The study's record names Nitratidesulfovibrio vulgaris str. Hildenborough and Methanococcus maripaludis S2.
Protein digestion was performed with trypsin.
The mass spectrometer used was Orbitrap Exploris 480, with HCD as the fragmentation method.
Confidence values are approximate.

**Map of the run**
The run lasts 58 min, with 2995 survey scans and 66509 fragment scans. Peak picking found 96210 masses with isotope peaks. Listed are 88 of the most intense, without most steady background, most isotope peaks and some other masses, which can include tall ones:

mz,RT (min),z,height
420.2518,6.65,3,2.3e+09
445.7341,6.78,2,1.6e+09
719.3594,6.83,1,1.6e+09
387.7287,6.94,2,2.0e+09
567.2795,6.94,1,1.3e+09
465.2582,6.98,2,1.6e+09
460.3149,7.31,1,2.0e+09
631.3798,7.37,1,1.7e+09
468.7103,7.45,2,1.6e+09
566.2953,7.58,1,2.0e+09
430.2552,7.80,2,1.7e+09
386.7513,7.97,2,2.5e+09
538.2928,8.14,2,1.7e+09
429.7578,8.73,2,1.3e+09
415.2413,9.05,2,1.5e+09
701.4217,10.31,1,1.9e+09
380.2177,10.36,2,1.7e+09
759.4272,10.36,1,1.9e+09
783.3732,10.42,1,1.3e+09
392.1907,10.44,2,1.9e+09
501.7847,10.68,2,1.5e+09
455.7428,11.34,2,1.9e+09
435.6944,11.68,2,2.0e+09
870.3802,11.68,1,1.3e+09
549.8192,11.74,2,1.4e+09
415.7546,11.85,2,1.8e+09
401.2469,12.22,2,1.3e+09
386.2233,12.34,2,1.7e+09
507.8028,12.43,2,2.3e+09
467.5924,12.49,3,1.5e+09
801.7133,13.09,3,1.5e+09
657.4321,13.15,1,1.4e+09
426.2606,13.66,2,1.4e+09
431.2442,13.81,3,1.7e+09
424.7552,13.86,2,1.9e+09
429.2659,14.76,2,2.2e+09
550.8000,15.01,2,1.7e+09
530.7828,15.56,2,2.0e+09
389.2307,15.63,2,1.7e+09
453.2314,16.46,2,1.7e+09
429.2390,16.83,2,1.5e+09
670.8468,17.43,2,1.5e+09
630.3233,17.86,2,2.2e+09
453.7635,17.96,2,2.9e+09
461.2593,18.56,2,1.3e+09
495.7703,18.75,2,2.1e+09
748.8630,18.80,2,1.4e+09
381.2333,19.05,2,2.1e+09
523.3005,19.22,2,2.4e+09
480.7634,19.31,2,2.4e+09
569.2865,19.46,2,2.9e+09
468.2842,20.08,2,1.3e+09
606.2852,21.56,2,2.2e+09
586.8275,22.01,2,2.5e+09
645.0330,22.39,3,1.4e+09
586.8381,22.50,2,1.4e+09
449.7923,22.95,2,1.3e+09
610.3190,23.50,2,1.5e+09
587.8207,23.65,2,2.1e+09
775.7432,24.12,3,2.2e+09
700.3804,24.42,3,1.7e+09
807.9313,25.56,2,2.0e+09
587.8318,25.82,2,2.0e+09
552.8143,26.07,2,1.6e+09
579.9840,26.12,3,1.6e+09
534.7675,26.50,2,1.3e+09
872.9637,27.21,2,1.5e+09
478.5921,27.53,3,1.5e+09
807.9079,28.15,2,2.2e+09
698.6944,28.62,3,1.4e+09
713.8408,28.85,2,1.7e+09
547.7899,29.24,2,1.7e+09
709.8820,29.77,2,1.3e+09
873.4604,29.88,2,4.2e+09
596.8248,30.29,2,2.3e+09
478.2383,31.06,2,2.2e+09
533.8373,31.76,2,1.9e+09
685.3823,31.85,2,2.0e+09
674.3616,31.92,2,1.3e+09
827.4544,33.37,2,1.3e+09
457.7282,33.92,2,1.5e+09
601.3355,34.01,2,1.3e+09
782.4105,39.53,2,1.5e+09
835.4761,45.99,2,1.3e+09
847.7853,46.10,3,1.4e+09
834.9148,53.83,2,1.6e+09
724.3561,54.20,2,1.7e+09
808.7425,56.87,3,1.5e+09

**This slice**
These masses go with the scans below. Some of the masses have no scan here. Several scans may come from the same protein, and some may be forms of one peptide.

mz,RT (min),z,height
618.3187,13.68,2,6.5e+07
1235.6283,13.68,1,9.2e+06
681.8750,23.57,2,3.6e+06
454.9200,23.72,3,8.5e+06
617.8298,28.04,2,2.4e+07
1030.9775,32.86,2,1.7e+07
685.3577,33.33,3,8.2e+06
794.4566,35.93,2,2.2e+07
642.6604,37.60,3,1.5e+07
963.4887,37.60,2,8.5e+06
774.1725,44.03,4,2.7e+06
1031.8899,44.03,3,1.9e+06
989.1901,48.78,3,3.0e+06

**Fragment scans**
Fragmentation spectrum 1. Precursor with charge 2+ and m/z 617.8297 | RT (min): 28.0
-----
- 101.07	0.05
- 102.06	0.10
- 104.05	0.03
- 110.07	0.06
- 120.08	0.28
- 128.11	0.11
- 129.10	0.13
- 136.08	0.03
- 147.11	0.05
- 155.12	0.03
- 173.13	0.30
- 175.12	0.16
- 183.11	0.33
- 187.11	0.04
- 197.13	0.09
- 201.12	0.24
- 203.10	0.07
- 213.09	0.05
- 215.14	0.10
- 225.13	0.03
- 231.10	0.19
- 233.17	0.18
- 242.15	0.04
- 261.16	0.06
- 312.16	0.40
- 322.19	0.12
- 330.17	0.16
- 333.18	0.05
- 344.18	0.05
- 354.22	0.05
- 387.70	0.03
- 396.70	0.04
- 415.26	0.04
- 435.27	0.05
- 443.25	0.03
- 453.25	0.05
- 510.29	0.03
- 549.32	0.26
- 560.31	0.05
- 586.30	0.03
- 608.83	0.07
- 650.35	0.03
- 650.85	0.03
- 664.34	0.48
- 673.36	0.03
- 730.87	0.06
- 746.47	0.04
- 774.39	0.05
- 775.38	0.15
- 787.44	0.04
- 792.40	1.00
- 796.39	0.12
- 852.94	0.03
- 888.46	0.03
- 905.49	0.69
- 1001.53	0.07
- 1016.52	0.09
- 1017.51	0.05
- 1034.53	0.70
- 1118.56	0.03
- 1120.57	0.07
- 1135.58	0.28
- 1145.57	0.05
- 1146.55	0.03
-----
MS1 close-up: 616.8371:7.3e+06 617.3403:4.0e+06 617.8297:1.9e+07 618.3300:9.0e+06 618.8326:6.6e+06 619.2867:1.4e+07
Suggested sequence: VTEIQDNLFR (almost certain, 99%)
Peaks accounted for: 101.07 [imm. Q] | 102.06 [imm. E] | 120.08 [imm. F] | 173.13 [a2] | 175.12 [y1] | 183.11 [b2-18] | 201.12 [b2] | 203.10 [int. TE-28] | 213.09 [int. TE-18] | 231.10 [int. TE] | 242.15 [int. IQ] | 312.16 [b3-18] | 322.19 [y2] | 330.17 [b3] | 344.18 [int. TEI] | 387.70 [y6-18^2+] | 396.70 [y6^2+] | 415.26 [a4] | 435.27 [y3] | 443.25 [b4] | 453.25 [y7^2+] | 549.32 [y4] | 664.34 [y5] | 774.39 [y6-18] | 775.38 [y6-17] | 792.40 [y6] | 888.46 [y7-17] | 905.49 [y7] | 1016.52 [y8-18] | 1017.51 [y8-17] | 1034.53 [y8] | 1118.56 [y9-17] | 1135.58 [y9]
Probably mixed in: FLMDESKDVNINIGEK, charge 3, m/z 617.98; its peaks: 147.11 [y1] | 261.16 [b2] | 333.18 [y3] | 560.31 [y5] | 787.44 [y7] | 1001.53 [y9]

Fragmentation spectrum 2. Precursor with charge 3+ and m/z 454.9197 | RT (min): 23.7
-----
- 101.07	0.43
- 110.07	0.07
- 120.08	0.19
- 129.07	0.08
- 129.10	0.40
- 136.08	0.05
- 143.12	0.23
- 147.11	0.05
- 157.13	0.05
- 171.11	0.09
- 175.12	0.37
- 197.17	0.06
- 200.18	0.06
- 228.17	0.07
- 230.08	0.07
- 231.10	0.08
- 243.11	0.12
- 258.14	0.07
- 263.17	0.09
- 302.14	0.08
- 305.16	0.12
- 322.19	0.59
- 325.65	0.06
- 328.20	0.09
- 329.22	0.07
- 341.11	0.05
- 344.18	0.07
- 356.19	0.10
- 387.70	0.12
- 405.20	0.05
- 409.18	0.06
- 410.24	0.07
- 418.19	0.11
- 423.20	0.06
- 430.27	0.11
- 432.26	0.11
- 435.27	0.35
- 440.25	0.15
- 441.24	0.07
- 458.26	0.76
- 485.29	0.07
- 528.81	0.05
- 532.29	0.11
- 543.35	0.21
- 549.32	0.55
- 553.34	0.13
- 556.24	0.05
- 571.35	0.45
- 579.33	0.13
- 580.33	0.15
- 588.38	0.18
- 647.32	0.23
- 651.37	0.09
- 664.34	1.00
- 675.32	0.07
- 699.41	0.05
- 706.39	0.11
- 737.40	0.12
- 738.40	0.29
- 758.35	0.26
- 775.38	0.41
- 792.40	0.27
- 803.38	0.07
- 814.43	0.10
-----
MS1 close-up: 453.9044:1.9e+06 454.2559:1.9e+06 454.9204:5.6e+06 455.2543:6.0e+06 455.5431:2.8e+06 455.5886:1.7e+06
Relative to scan 1, the neutral mass is about 128.09 Da heavier. Shared peaks include that scan's y1, y2, y3, y4, y5 and y6. Moved by the same mass: that scan's b2 to 329.22 (b3 here), b3 to 458.26 (b4 here), b4 to 571.35 (b5 here).
Suggested sequence: KVTEIQDNLFR (almost certain, 99%)
Peaks accounted for: 101.07 [imm. Q] | 120.08 [imm. F] | 175.12 [y1] | 200.18 [a2] | 228.17 [b2] | 230.08 [int. DN] | 231.10 [int. TE] | 305.16 [y2-17] | 322.19 [y2] | 329.22 [b3] | 344.18 [int. TEI] | 387.70 [y6-18^2+] | 430.27 [a4] | 435.27 [y3] | 440.25 [b4-18] | 458.26 [b4] | 532.29 [y4-17] | 543.35 [a5] | 549.32 [y4] | 553.34 [b5-18] | 571.35 [b5] | 647.32 [y5-17] | 664.34 [y5] | 699.41 [b6] | 775.38 [y6-17] | 792.40 [y6] | 814.43 [b7]

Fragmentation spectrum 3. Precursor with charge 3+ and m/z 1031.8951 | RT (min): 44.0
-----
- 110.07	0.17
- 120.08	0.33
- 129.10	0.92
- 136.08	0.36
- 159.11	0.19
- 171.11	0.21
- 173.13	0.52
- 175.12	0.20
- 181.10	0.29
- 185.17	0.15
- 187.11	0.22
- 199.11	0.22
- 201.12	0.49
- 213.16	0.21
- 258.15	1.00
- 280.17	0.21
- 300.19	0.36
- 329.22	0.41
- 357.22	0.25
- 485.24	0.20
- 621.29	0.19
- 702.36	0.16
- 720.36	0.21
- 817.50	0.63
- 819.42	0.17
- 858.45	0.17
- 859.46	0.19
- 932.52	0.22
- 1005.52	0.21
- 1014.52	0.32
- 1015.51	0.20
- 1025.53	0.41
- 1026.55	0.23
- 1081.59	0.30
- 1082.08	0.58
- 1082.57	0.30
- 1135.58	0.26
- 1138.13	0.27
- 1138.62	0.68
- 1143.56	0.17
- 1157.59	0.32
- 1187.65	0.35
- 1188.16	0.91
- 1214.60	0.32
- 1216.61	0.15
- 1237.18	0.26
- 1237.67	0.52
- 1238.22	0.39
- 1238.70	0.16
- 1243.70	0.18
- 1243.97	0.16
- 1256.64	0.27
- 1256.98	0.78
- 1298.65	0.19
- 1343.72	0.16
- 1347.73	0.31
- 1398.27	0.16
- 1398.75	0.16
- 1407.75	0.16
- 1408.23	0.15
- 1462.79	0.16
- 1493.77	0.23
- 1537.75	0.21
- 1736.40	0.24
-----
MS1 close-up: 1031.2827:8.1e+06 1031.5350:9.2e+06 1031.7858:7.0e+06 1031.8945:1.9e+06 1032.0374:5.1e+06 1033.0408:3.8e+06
Suggested sequence: IGETGYVVLIEDSGVVLSDSKDPANLFKK (highly likely, 90%)
Peaks accounted for: 120.08 [imm. F] | 129.10 [y1-18] | 136.08 [imm. Y] | 171.11 [b2] | 300.19 [int. VLS] | 621.29 [b6] | 702.36 [b7-18] | 720.36 [b7] | 817.50 [y7] | 819.42 [b8] | 932.52 [b9] | 1081.59 [y20^2+] | 1138.13 [y21^2+] | 1187.65 [y22^2+] | 1188.16 [y22^2+ 13C] | 1214.60 [b24-17^2+] | 1237.18 [y23^2+] | 1462.79 [y13]
Probably mixed in: SLGVPTVPGSDKPIYDELEAEKVAQSLYEFQEQQGIR, charge 4, m/z 1031.03; its peaks: 175.12 [y1] | 201.12 [b2] | 258.15 [b3] | 858.45 [y7] | 1005.52 [y8] | 1138.62 [b12]

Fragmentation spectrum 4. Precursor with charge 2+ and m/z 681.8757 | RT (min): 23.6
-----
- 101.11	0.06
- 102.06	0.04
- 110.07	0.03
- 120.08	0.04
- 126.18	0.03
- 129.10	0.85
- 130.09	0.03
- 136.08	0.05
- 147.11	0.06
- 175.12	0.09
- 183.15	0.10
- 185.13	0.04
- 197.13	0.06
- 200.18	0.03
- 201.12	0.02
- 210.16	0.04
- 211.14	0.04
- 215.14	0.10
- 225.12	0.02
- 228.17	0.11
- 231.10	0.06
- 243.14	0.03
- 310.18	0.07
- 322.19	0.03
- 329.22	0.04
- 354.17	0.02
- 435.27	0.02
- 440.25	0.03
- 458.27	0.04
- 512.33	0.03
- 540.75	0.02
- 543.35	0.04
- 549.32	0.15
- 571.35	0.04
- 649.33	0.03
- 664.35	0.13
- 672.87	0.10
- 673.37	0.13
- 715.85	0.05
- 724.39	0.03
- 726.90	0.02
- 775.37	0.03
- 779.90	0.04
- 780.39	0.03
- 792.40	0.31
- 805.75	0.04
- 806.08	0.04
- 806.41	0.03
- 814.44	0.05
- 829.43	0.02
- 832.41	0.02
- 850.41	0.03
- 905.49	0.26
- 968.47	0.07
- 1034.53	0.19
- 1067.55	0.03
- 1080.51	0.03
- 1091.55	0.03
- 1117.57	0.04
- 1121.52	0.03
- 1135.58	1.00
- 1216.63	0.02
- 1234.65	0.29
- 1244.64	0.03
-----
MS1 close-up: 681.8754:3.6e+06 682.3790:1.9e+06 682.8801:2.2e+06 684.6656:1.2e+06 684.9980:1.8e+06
Same neutral mass as scan 2, in a different charge state and at about the same time. The peaks in common include that scan's b5, b7, y1, y2, y3, y4, y5 and y6.
Suggested sequence: KVTEIQDNLFR (almost certain, 99%)
Peaks accounted for: 101.11 [a1] | 102.06 [imm. E] | 120.08 [imm. F] | 175.12 [y1] | 200.18 [a2] | 201.12 [int. VT] | 210.16 [b2-18] | 211.14 [b2-17] | 215.14 [int. EI-28] | 225.12 [int. EI-18] | 228.17 [b2] | 231.10 [int. TE] | 243.14 [int. EI] | 322.19 [y2] | 329.22 [b3] | 435.27 [y3] | 440.25 [b4-18] | 458.27 [b4] | 543.35 [a5] | 549.32 [y4] | 571.35 [b5] | 664.35 [y5] | 672.87 [precursor-18^2+] | 673.37 [precursor-17^2+] | 775.37 [y6-17] | 792.40 [y6] | 814.44 [b7] | 905.49 [y7] | 1034.53 [y8] | 1117.57 [y9-18] | 1135.58 [y9] | 1216.63 [y10-18] | 1234.65 [y10]

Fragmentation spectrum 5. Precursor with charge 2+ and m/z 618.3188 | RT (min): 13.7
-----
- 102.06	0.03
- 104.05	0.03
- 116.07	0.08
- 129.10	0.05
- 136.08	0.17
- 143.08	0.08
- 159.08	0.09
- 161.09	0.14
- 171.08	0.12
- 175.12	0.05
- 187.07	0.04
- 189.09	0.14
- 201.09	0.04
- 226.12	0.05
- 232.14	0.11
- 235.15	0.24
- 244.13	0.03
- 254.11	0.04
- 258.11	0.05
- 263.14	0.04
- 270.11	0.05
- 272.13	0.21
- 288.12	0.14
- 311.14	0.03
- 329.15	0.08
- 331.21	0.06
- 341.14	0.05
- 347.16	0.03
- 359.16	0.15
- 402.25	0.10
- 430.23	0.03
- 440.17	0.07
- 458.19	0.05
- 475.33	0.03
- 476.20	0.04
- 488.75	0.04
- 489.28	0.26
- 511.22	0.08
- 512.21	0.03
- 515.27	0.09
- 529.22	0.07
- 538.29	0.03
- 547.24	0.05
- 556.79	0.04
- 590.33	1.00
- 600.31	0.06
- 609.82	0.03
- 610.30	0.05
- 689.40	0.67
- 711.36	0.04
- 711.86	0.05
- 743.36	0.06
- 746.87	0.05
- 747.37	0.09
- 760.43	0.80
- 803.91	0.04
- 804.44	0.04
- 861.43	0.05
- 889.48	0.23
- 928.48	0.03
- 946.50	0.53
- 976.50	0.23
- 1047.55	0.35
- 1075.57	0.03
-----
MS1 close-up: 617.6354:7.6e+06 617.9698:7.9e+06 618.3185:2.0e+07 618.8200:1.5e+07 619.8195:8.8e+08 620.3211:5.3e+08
Suggested sequence: STTGEAVTSAVGR (almost certain, 99%)
Peaks accounted for: 102.06 [imm. E] | 159.08 [int. TG] | 161.09 [a2] | 171.08 [b2-18] | 175.12 [y1] | 187.07 [int. GE] | 189.09 [b2] | 201.09 [int. EA] | 232.14 [y2] | 258.11 [int. GEA] | 270.11 [int. TGE-18] | 272.13 [b3-18] | 288.12 [int. TGE] | 329.15 [b4-18] | 331.21 [y3] | 347.16 [b4] | 359.16 [int. TGEA] | 402.25 [y4] | 458.19 [b5-18] | 476.20 [b5] | 489.28 [y5] | 515.27 [y11-18^2+] | 547.24 [b6] | 590.33 [y6] | 689.40 [y7] | 760.43 [y8] | 889.48 [y9] | 928.48 [y10-18] | 946.50 [y10] | 1047.55 [y11]

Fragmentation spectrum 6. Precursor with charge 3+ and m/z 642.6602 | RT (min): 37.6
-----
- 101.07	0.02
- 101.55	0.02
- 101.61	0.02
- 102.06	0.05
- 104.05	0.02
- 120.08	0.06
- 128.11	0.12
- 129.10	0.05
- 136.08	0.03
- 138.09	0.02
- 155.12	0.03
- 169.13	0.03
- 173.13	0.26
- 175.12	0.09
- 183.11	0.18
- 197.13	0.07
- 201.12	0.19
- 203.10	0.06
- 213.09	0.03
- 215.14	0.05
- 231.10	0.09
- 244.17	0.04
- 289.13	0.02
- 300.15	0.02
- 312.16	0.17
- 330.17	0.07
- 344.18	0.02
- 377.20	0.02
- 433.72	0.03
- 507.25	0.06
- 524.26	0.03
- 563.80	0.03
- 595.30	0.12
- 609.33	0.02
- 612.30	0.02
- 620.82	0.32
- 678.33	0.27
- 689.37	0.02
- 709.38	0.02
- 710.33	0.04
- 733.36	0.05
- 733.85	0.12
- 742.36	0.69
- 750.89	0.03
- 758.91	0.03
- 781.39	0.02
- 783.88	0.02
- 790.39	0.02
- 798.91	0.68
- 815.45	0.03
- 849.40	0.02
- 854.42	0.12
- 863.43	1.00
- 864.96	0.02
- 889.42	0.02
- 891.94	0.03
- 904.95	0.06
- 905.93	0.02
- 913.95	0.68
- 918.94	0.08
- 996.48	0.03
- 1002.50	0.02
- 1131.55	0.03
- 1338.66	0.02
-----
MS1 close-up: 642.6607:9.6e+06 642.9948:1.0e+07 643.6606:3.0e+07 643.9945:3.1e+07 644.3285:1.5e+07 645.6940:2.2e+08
Against scan 1, this peptide measures about 691.31 Da heavier. The peaks in common include scan 1's b2, b3 and y1. Shifted by that mass, divided by the ion's charge: scan 1's y6^2+ to 742.36 (y12^2+ here), y7^2+ to 798.91 (y13^2+ here).
Suggested sequence: VTEIQDNLFRDAFAMR (almost certain, 99%)
Peaks accounted for: 101.07 [imm. Q] | 102.06 [imm. E] | 104.05 [imm. M] | 120.08 [imm. F] | 173.13 [a2] | 175.12 [y1] | 183.11 [b2-18] | 201.12 [b2] | 203.10 [int. TE-28] | 213.09 [int. TE-18] | 231.10 [int. TE] | 289.13 [y2-17] | 312.16 [b3-18] | 330.17 [b3] | 344.18 [int. TEI] | 377.20 [y3] | 433.72 [y7^2+] | 507.25 [y8^2+] | 524.26 [y4] | 563.80 [y9^2+] | 595.30 [y5] | 612.30 [y10-17^2+] | 620.82 [y10^2+] | 678.33 [y11^2+] | 710.33 [y6] | 733.36 [y12-18^2+] | 733.85 [y12-17^2+] | 742.36 [y12^2+] | 790.39 [y13-17^2+] | 798.91 [y13^2+] | 849.40 [y7-17] | 854.42 [y14-18^2+] | 863.43 [y14^2+] | 904.95 [y15-18^2+] | 913.95 [y15^2+] | 996.48 [y8-17]

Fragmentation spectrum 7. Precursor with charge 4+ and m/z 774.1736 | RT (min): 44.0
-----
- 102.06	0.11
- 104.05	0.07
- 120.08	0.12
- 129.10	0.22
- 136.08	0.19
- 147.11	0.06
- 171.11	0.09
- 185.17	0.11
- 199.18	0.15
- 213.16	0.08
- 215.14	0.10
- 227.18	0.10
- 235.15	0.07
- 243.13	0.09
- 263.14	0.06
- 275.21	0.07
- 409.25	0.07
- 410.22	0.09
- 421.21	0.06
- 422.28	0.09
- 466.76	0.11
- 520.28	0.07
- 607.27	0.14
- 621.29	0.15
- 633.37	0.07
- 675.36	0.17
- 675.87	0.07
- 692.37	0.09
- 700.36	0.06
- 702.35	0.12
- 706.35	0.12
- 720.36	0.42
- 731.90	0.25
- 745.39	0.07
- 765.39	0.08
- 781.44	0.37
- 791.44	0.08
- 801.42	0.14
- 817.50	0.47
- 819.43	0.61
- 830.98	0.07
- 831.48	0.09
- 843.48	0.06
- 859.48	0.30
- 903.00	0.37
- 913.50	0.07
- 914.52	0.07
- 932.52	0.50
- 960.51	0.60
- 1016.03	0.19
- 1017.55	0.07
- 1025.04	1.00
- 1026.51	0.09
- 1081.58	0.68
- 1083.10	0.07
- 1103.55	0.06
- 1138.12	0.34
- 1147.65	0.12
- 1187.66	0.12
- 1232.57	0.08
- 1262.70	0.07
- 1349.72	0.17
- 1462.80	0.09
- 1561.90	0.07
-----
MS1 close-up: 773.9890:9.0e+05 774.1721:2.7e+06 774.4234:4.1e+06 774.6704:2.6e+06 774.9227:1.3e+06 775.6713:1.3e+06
The same neutral mass as scan 3, at another charge and at about the same time. Recurring here: scan 3's b6, b7, b8, b9, y7, y13, y21^2+ and y22^2+.
Suggested sequence: IGETGYVVLIEDSGVVLSDSKDPANLFKK (almost certain, 99%)
Peaks accounted for: 102.06 [imm. E] | 120.08 [imm. F] | 129.10 [y1-18] | 136.08 [imm. Y] | 147.11 [y1] | 171.11 [b2] | 185.17 [int. VL-28] | 199.18 [int. LI-28] | 213.16 [int. VL] | 215.14 [int. IE-28] | 227.18 [int. LI] | 235.15 [int. YV-28] | 243.13 [int. IE] | 263.14 [int. YV] | 275.21 [y2] | 409.25 [y7^2+] | 421.21 [int. TGYV] | 422.28 [y3] | 466.76 [y8^2+] | 621.29 [b6] | 675.36 [y12^2+] | 692.37 [a7] | 702.35 [b7-18] | 720.36 [b7] | 731.90 [y13^2+] | 781.44 [y14^2+] | 791.44 [a8] | 801.42 [b8-18] | 817.50 [y7] | 819.43 [b8] | 830.98 [y15^2+] | 831.48 [y15^2+ 13C] | 859.48 [y16^2+] | 903.00 [y17^2+] | 914.52 [b9-18] | 932.52 [b9] | 960.51 [y18^2+] | 1016.03 [y19-18^2+] | 1025.04 [y19^2+] | 1081.58 [b21^2+] | 1138.12 [y21^2+] | 1147.65 [y10] | 1187.66 [y22^2+] | 1262.70 [y11] | 1349.72 [y12] | 1462.80 [y13]

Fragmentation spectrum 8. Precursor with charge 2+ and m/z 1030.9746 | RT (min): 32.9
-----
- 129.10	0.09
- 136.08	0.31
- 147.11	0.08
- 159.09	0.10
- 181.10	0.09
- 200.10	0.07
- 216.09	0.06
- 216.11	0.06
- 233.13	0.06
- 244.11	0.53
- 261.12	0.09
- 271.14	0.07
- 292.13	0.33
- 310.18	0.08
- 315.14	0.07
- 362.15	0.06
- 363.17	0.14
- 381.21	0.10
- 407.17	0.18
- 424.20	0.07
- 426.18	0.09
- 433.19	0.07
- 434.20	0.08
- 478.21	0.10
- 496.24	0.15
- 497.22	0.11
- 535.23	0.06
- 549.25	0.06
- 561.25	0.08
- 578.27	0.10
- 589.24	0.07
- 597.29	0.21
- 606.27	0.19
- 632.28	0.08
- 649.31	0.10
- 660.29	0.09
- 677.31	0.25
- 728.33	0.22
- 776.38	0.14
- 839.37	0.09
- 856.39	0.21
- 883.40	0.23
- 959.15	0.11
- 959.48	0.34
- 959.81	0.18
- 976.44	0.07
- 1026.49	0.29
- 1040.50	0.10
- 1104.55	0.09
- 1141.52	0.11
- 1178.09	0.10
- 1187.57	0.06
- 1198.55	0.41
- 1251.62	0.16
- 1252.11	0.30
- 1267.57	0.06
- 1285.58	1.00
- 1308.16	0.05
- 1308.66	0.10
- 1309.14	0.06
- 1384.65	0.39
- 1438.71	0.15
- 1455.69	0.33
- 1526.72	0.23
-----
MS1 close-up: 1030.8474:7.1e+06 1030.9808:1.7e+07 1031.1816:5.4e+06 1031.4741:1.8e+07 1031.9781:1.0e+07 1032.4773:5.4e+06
Suggested sequence: GWYQAAVSGDGIQMTDAYK (almost certain, 99%)
Peaks accounted for: 129.10 [y1-18] | 136.08 [imm. Y] | 147.11 [y1] | 159.09 [imm. W] | 200.10 [int. QA] | 216.11 [a2] | 244.11 [b2] | 271.14 [int. QAA] | 292.13 [int. YQ] | 310.18 [y2] | 363.17 [int. YQA] | 381.21 [y3] | 407.17 [b3] | 434.20 [int. YQAA] | 478.21 [int. WYQ] | 496.24 [y4] | 535.23 [b4] | 549.25 [int. WYQA] | 578.27 [a5] | 589.24 [b5-17] | 597.29 [y5] | 606.27 [b5] | 649.31 [a6] | 677.31 [b6] | 728.33 [y6] | 776.38 [b7] | 839.37 [y7-17] | 856.39 [y7] | 1026.49 [y9] | 1141.52 [y10] | 1198.55 [y11] | 1267.57 [y12-18] | 1285.58 [y12] | 1384.65 [y13] | 1455.69 [y14] | 1526.72 [y15]

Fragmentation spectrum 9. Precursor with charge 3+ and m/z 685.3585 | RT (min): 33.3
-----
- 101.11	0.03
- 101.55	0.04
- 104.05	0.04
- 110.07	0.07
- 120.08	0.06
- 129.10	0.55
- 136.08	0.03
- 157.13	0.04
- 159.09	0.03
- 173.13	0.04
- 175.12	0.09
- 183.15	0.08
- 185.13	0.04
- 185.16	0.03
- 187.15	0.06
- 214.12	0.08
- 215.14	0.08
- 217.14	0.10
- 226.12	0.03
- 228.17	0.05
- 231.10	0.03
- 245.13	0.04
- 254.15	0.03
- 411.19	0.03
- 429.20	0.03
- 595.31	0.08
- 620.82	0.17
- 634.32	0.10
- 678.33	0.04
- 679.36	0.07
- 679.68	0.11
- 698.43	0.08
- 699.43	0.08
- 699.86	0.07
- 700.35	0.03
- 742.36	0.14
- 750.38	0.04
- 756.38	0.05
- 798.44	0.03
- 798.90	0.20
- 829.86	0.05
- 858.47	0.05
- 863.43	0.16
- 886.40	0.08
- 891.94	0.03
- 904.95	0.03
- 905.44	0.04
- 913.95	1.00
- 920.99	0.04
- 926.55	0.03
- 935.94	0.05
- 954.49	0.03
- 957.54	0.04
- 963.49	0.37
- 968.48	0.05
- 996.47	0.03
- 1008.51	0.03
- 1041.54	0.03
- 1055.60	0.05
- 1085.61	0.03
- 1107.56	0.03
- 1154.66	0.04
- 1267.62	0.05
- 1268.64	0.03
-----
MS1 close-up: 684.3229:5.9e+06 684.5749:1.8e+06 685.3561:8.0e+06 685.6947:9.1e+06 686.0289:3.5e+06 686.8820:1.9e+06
Against scan 6, this peptide measures about 128.09 Da heavier. Shared peaks include that scan's y1, y5, y10^2+, y11^2+, y12^2+, y13^2+, y14^2+ and y15^2+.
Suggested sequence: KVTEIQDNLFRDAFAMR (almost certain, 99%)
Peaks accounted for: 101.11 [a1] | 104.05 [imm. M] | 120.08 [imm. F] | 175.12 [y1] | 228.17 [b2] | 231.10 [int. TE] | 595.31 [y5] | 620.82 [y10^2+] | 678.33 [y11^2+] | 679.36 [precursor-18^3+] | 679.68 [precursor-17^3+] | 742.36 [y12^2+] | 798.90 [y13^2+] | 863.43 [y14^2+] | 904.95 [y15-18^2+] | 905.44 [y15-17^2+] | 913.95 [y15^2+] | 954.49 [y16-18^2+] | 963.49 [y16^2+]

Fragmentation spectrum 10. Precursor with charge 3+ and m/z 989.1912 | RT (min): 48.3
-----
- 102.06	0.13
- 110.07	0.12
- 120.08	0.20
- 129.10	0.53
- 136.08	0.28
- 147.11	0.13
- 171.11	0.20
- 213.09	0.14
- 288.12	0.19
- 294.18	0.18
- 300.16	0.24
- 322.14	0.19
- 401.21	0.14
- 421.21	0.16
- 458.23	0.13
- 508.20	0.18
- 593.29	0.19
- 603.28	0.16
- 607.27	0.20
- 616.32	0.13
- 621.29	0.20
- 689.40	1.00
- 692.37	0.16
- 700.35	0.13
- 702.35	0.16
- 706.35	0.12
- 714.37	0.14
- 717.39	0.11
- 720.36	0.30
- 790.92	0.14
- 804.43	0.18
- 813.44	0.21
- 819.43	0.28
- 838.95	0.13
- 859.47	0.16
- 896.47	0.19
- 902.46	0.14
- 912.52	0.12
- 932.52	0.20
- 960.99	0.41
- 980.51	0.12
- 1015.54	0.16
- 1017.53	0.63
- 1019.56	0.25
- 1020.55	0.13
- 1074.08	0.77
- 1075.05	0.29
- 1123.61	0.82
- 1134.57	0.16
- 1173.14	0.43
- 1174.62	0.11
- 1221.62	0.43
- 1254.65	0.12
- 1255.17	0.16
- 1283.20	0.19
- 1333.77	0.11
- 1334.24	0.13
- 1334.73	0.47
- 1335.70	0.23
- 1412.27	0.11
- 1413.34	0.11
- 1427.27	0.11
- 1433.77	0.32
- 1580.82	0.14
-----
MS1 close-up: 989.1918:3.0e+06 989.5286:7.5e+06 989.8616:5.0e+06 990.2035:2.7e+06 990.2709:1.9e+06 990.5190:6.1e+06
Relative to scan 3, this peptide measures about 128.11 Da lighter. Shared peaks include that scan's b2, b6, b7, b8 and b9. Shifted by that mass, divided by the ion's charge: that scan's y7 to 689.40 (y6 here), y20^2+ to 1017.53 (y19^2+ here), y21^2+ to 1074.08 (y20^2+ here), y22^2+ to 1123.61 (y21^2+ here), y23^2+ to 1173.14 (y22^2+ here).
Suggested sequence: IGETGYVVLIEDSGVVLSDSKDPANLFK (almost certain, 99%)
Peaks accounted for: 102.06 [imm. E] | 120.08 [imm. F] | 129.10 [y1-18] | 136.08 [imm. Y] | 147.11 [y1] | 171.11 [b2] | 213.09 [int. DP] | 288.12 [int. GET] | 294.18 [y2] | 300.16 [b3] | 322.14 [int. TGY] | 401.21 [b4] | 421.21 [int. TGYV] | 458.23 [b5] | 593.29 [a6] | 603.28 [b6-18] | 621.29 [b6] | 689.40 [y6] | 692.37 [a7] | 702.35 [b7-18] | 717.39 [y13^2+] | 720.36 [b7] | 804.43 [y7] | 819.43 [b8] | 838.95 [y16^2+] | 896.47 [y17^2+] | 932.52 [b9] | 960.99 [y18^2+] | 1017.53 [y19^2+] | 1019.56 [y9] | 1074.08 [y20^2+] | 1123.61 [y21^2+] | 1134.57 [y10] | 1173.14 [y22^2+] | 1174.62 [b11] | 1221.62 [y11] | 1254.65 [y23^2+] | 1283.20 [y24^2+] | 1334.73 [y12] | 1433.77 [y13]

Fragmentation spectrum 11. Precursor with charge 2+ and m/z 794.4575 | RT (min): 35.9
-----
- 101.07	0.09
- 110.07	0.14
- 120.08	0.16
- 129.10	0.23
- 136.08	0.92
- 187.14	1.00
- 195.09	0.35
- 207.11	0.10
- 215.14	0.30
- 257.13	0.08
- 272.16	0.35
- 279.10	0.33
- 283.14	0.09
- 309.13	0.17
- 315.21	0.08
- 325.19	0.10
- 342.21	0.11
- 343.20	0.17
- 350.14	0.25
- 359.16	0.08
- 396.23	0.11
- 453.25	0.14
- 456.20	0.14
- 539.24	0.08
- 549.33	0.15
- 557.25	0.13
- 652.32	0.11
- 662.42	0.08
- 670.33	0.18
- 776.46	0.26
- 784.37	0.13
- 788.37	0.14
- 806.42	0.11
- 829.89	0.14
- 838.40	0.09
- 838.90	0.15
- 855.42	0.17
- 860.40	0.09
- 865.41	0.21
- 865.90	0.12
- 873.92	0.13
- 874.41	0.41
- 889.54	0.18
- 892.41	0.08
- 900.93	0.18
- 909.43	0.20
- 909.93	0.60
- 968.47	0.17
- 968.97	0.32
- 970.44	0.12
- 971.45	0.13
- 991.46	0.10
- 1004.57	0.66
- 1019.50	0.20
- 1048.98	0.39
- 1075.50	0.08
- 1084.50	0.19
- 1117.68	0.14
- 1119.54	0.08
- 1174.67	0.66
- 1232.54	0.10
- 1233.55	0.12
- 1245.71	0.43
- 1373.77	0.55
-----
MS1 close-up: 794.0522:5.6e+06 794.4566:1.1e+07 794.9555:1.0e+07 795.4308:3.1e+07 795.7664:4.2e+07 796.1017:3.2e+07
Suggested sequence: TIGAAGIDINLSTLTK (almost certain, 99%)
Peaks accounted for: 129.10 [y1-18] | 187.14 [a2] | 215.14 [b2] | 257.13 [int. GAAG] | 272.16 [b3] | 315.21 [a4] | 325.19 [b4-18] | 343.20 [b4] | 396.23 [b5-18] | 453.25 [b6-18] | 549.33 [y5] | 662.42 [y6] | 776.46 [y7] | 889.54 [y8] | 1004.57 [y9] | 1174.67 [y11] | 1245.71 [y12] | 1373.77 [y14]

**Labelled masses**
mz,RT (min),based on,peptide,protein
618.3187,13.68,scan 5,STTGEAVTSAVGR,Methyl-accepting chemotaxis protein (Q72AY3)
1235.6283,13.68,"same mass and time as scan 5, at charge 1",STTGEAVTSAVGR,Methyl-accepting chemotaxis protein (Q72AY3)
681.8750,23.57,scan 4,KVTEIQDNLFR,Methyl-accepting chemotaxis protein (Q72AY3)
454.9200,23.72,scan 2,KVTEIQDNLFR,Methyl-accepting chemotaxis protein (Q72AY3)
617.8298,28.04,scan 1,VTEIQDNLFR,Methyl-accepting chemotaxis protein (Q72AY3)
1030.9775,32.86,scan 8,GWYQAAVSGDGIQMTDAYK,Methyl-accepting chemotaxis protein (Q72AY3)
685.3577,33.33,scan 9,KVTEIQDNLFRDAFAMR,Methyl-accepting chemotaxis protein (Q72AY3)
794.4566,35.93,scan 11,TIGAAGIDINLSTLTK,Methyl-accepting chemotaxis protein (Q72AY3)
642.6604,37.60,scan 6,VTEIQDNLFRDAFAMR,Methyl-accepting chemotaxis protein (Q72AY3)
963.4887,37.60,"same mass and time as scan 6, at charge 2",VTEIQDNLFRDAFAMR,Methyl-accepting chemotaxis protein (Q72AY3)
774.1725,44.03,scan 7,IGETGYVVLIEDSGVVLSDSKDPANLFKK,Methyl-accepting chemotaxis protein (Q72AY3)
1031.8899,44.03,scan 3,IGETGYVVLIEDSGVVLSDSKDPANLFKK,Methyl-accepting chemotaxis protein (Q72AY3)
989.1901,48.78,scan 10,IGETGYVVLIEDSGVVLSDSKDPANLFK,Methyl-accepting chemotaxis protein (Q72AY3)

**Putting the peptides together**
- Scans 1, 2, 3, 4, 5, 6, 7, 8, 9, 10 and 11: 9 peptides of Methyl-accepting chemotaxis protein (DVU_1857, Q72AY3, Nitratidesulfovibrio vulgaris). These scans cover residues 148-179, 187-202 and 209-253 of its 695 residues.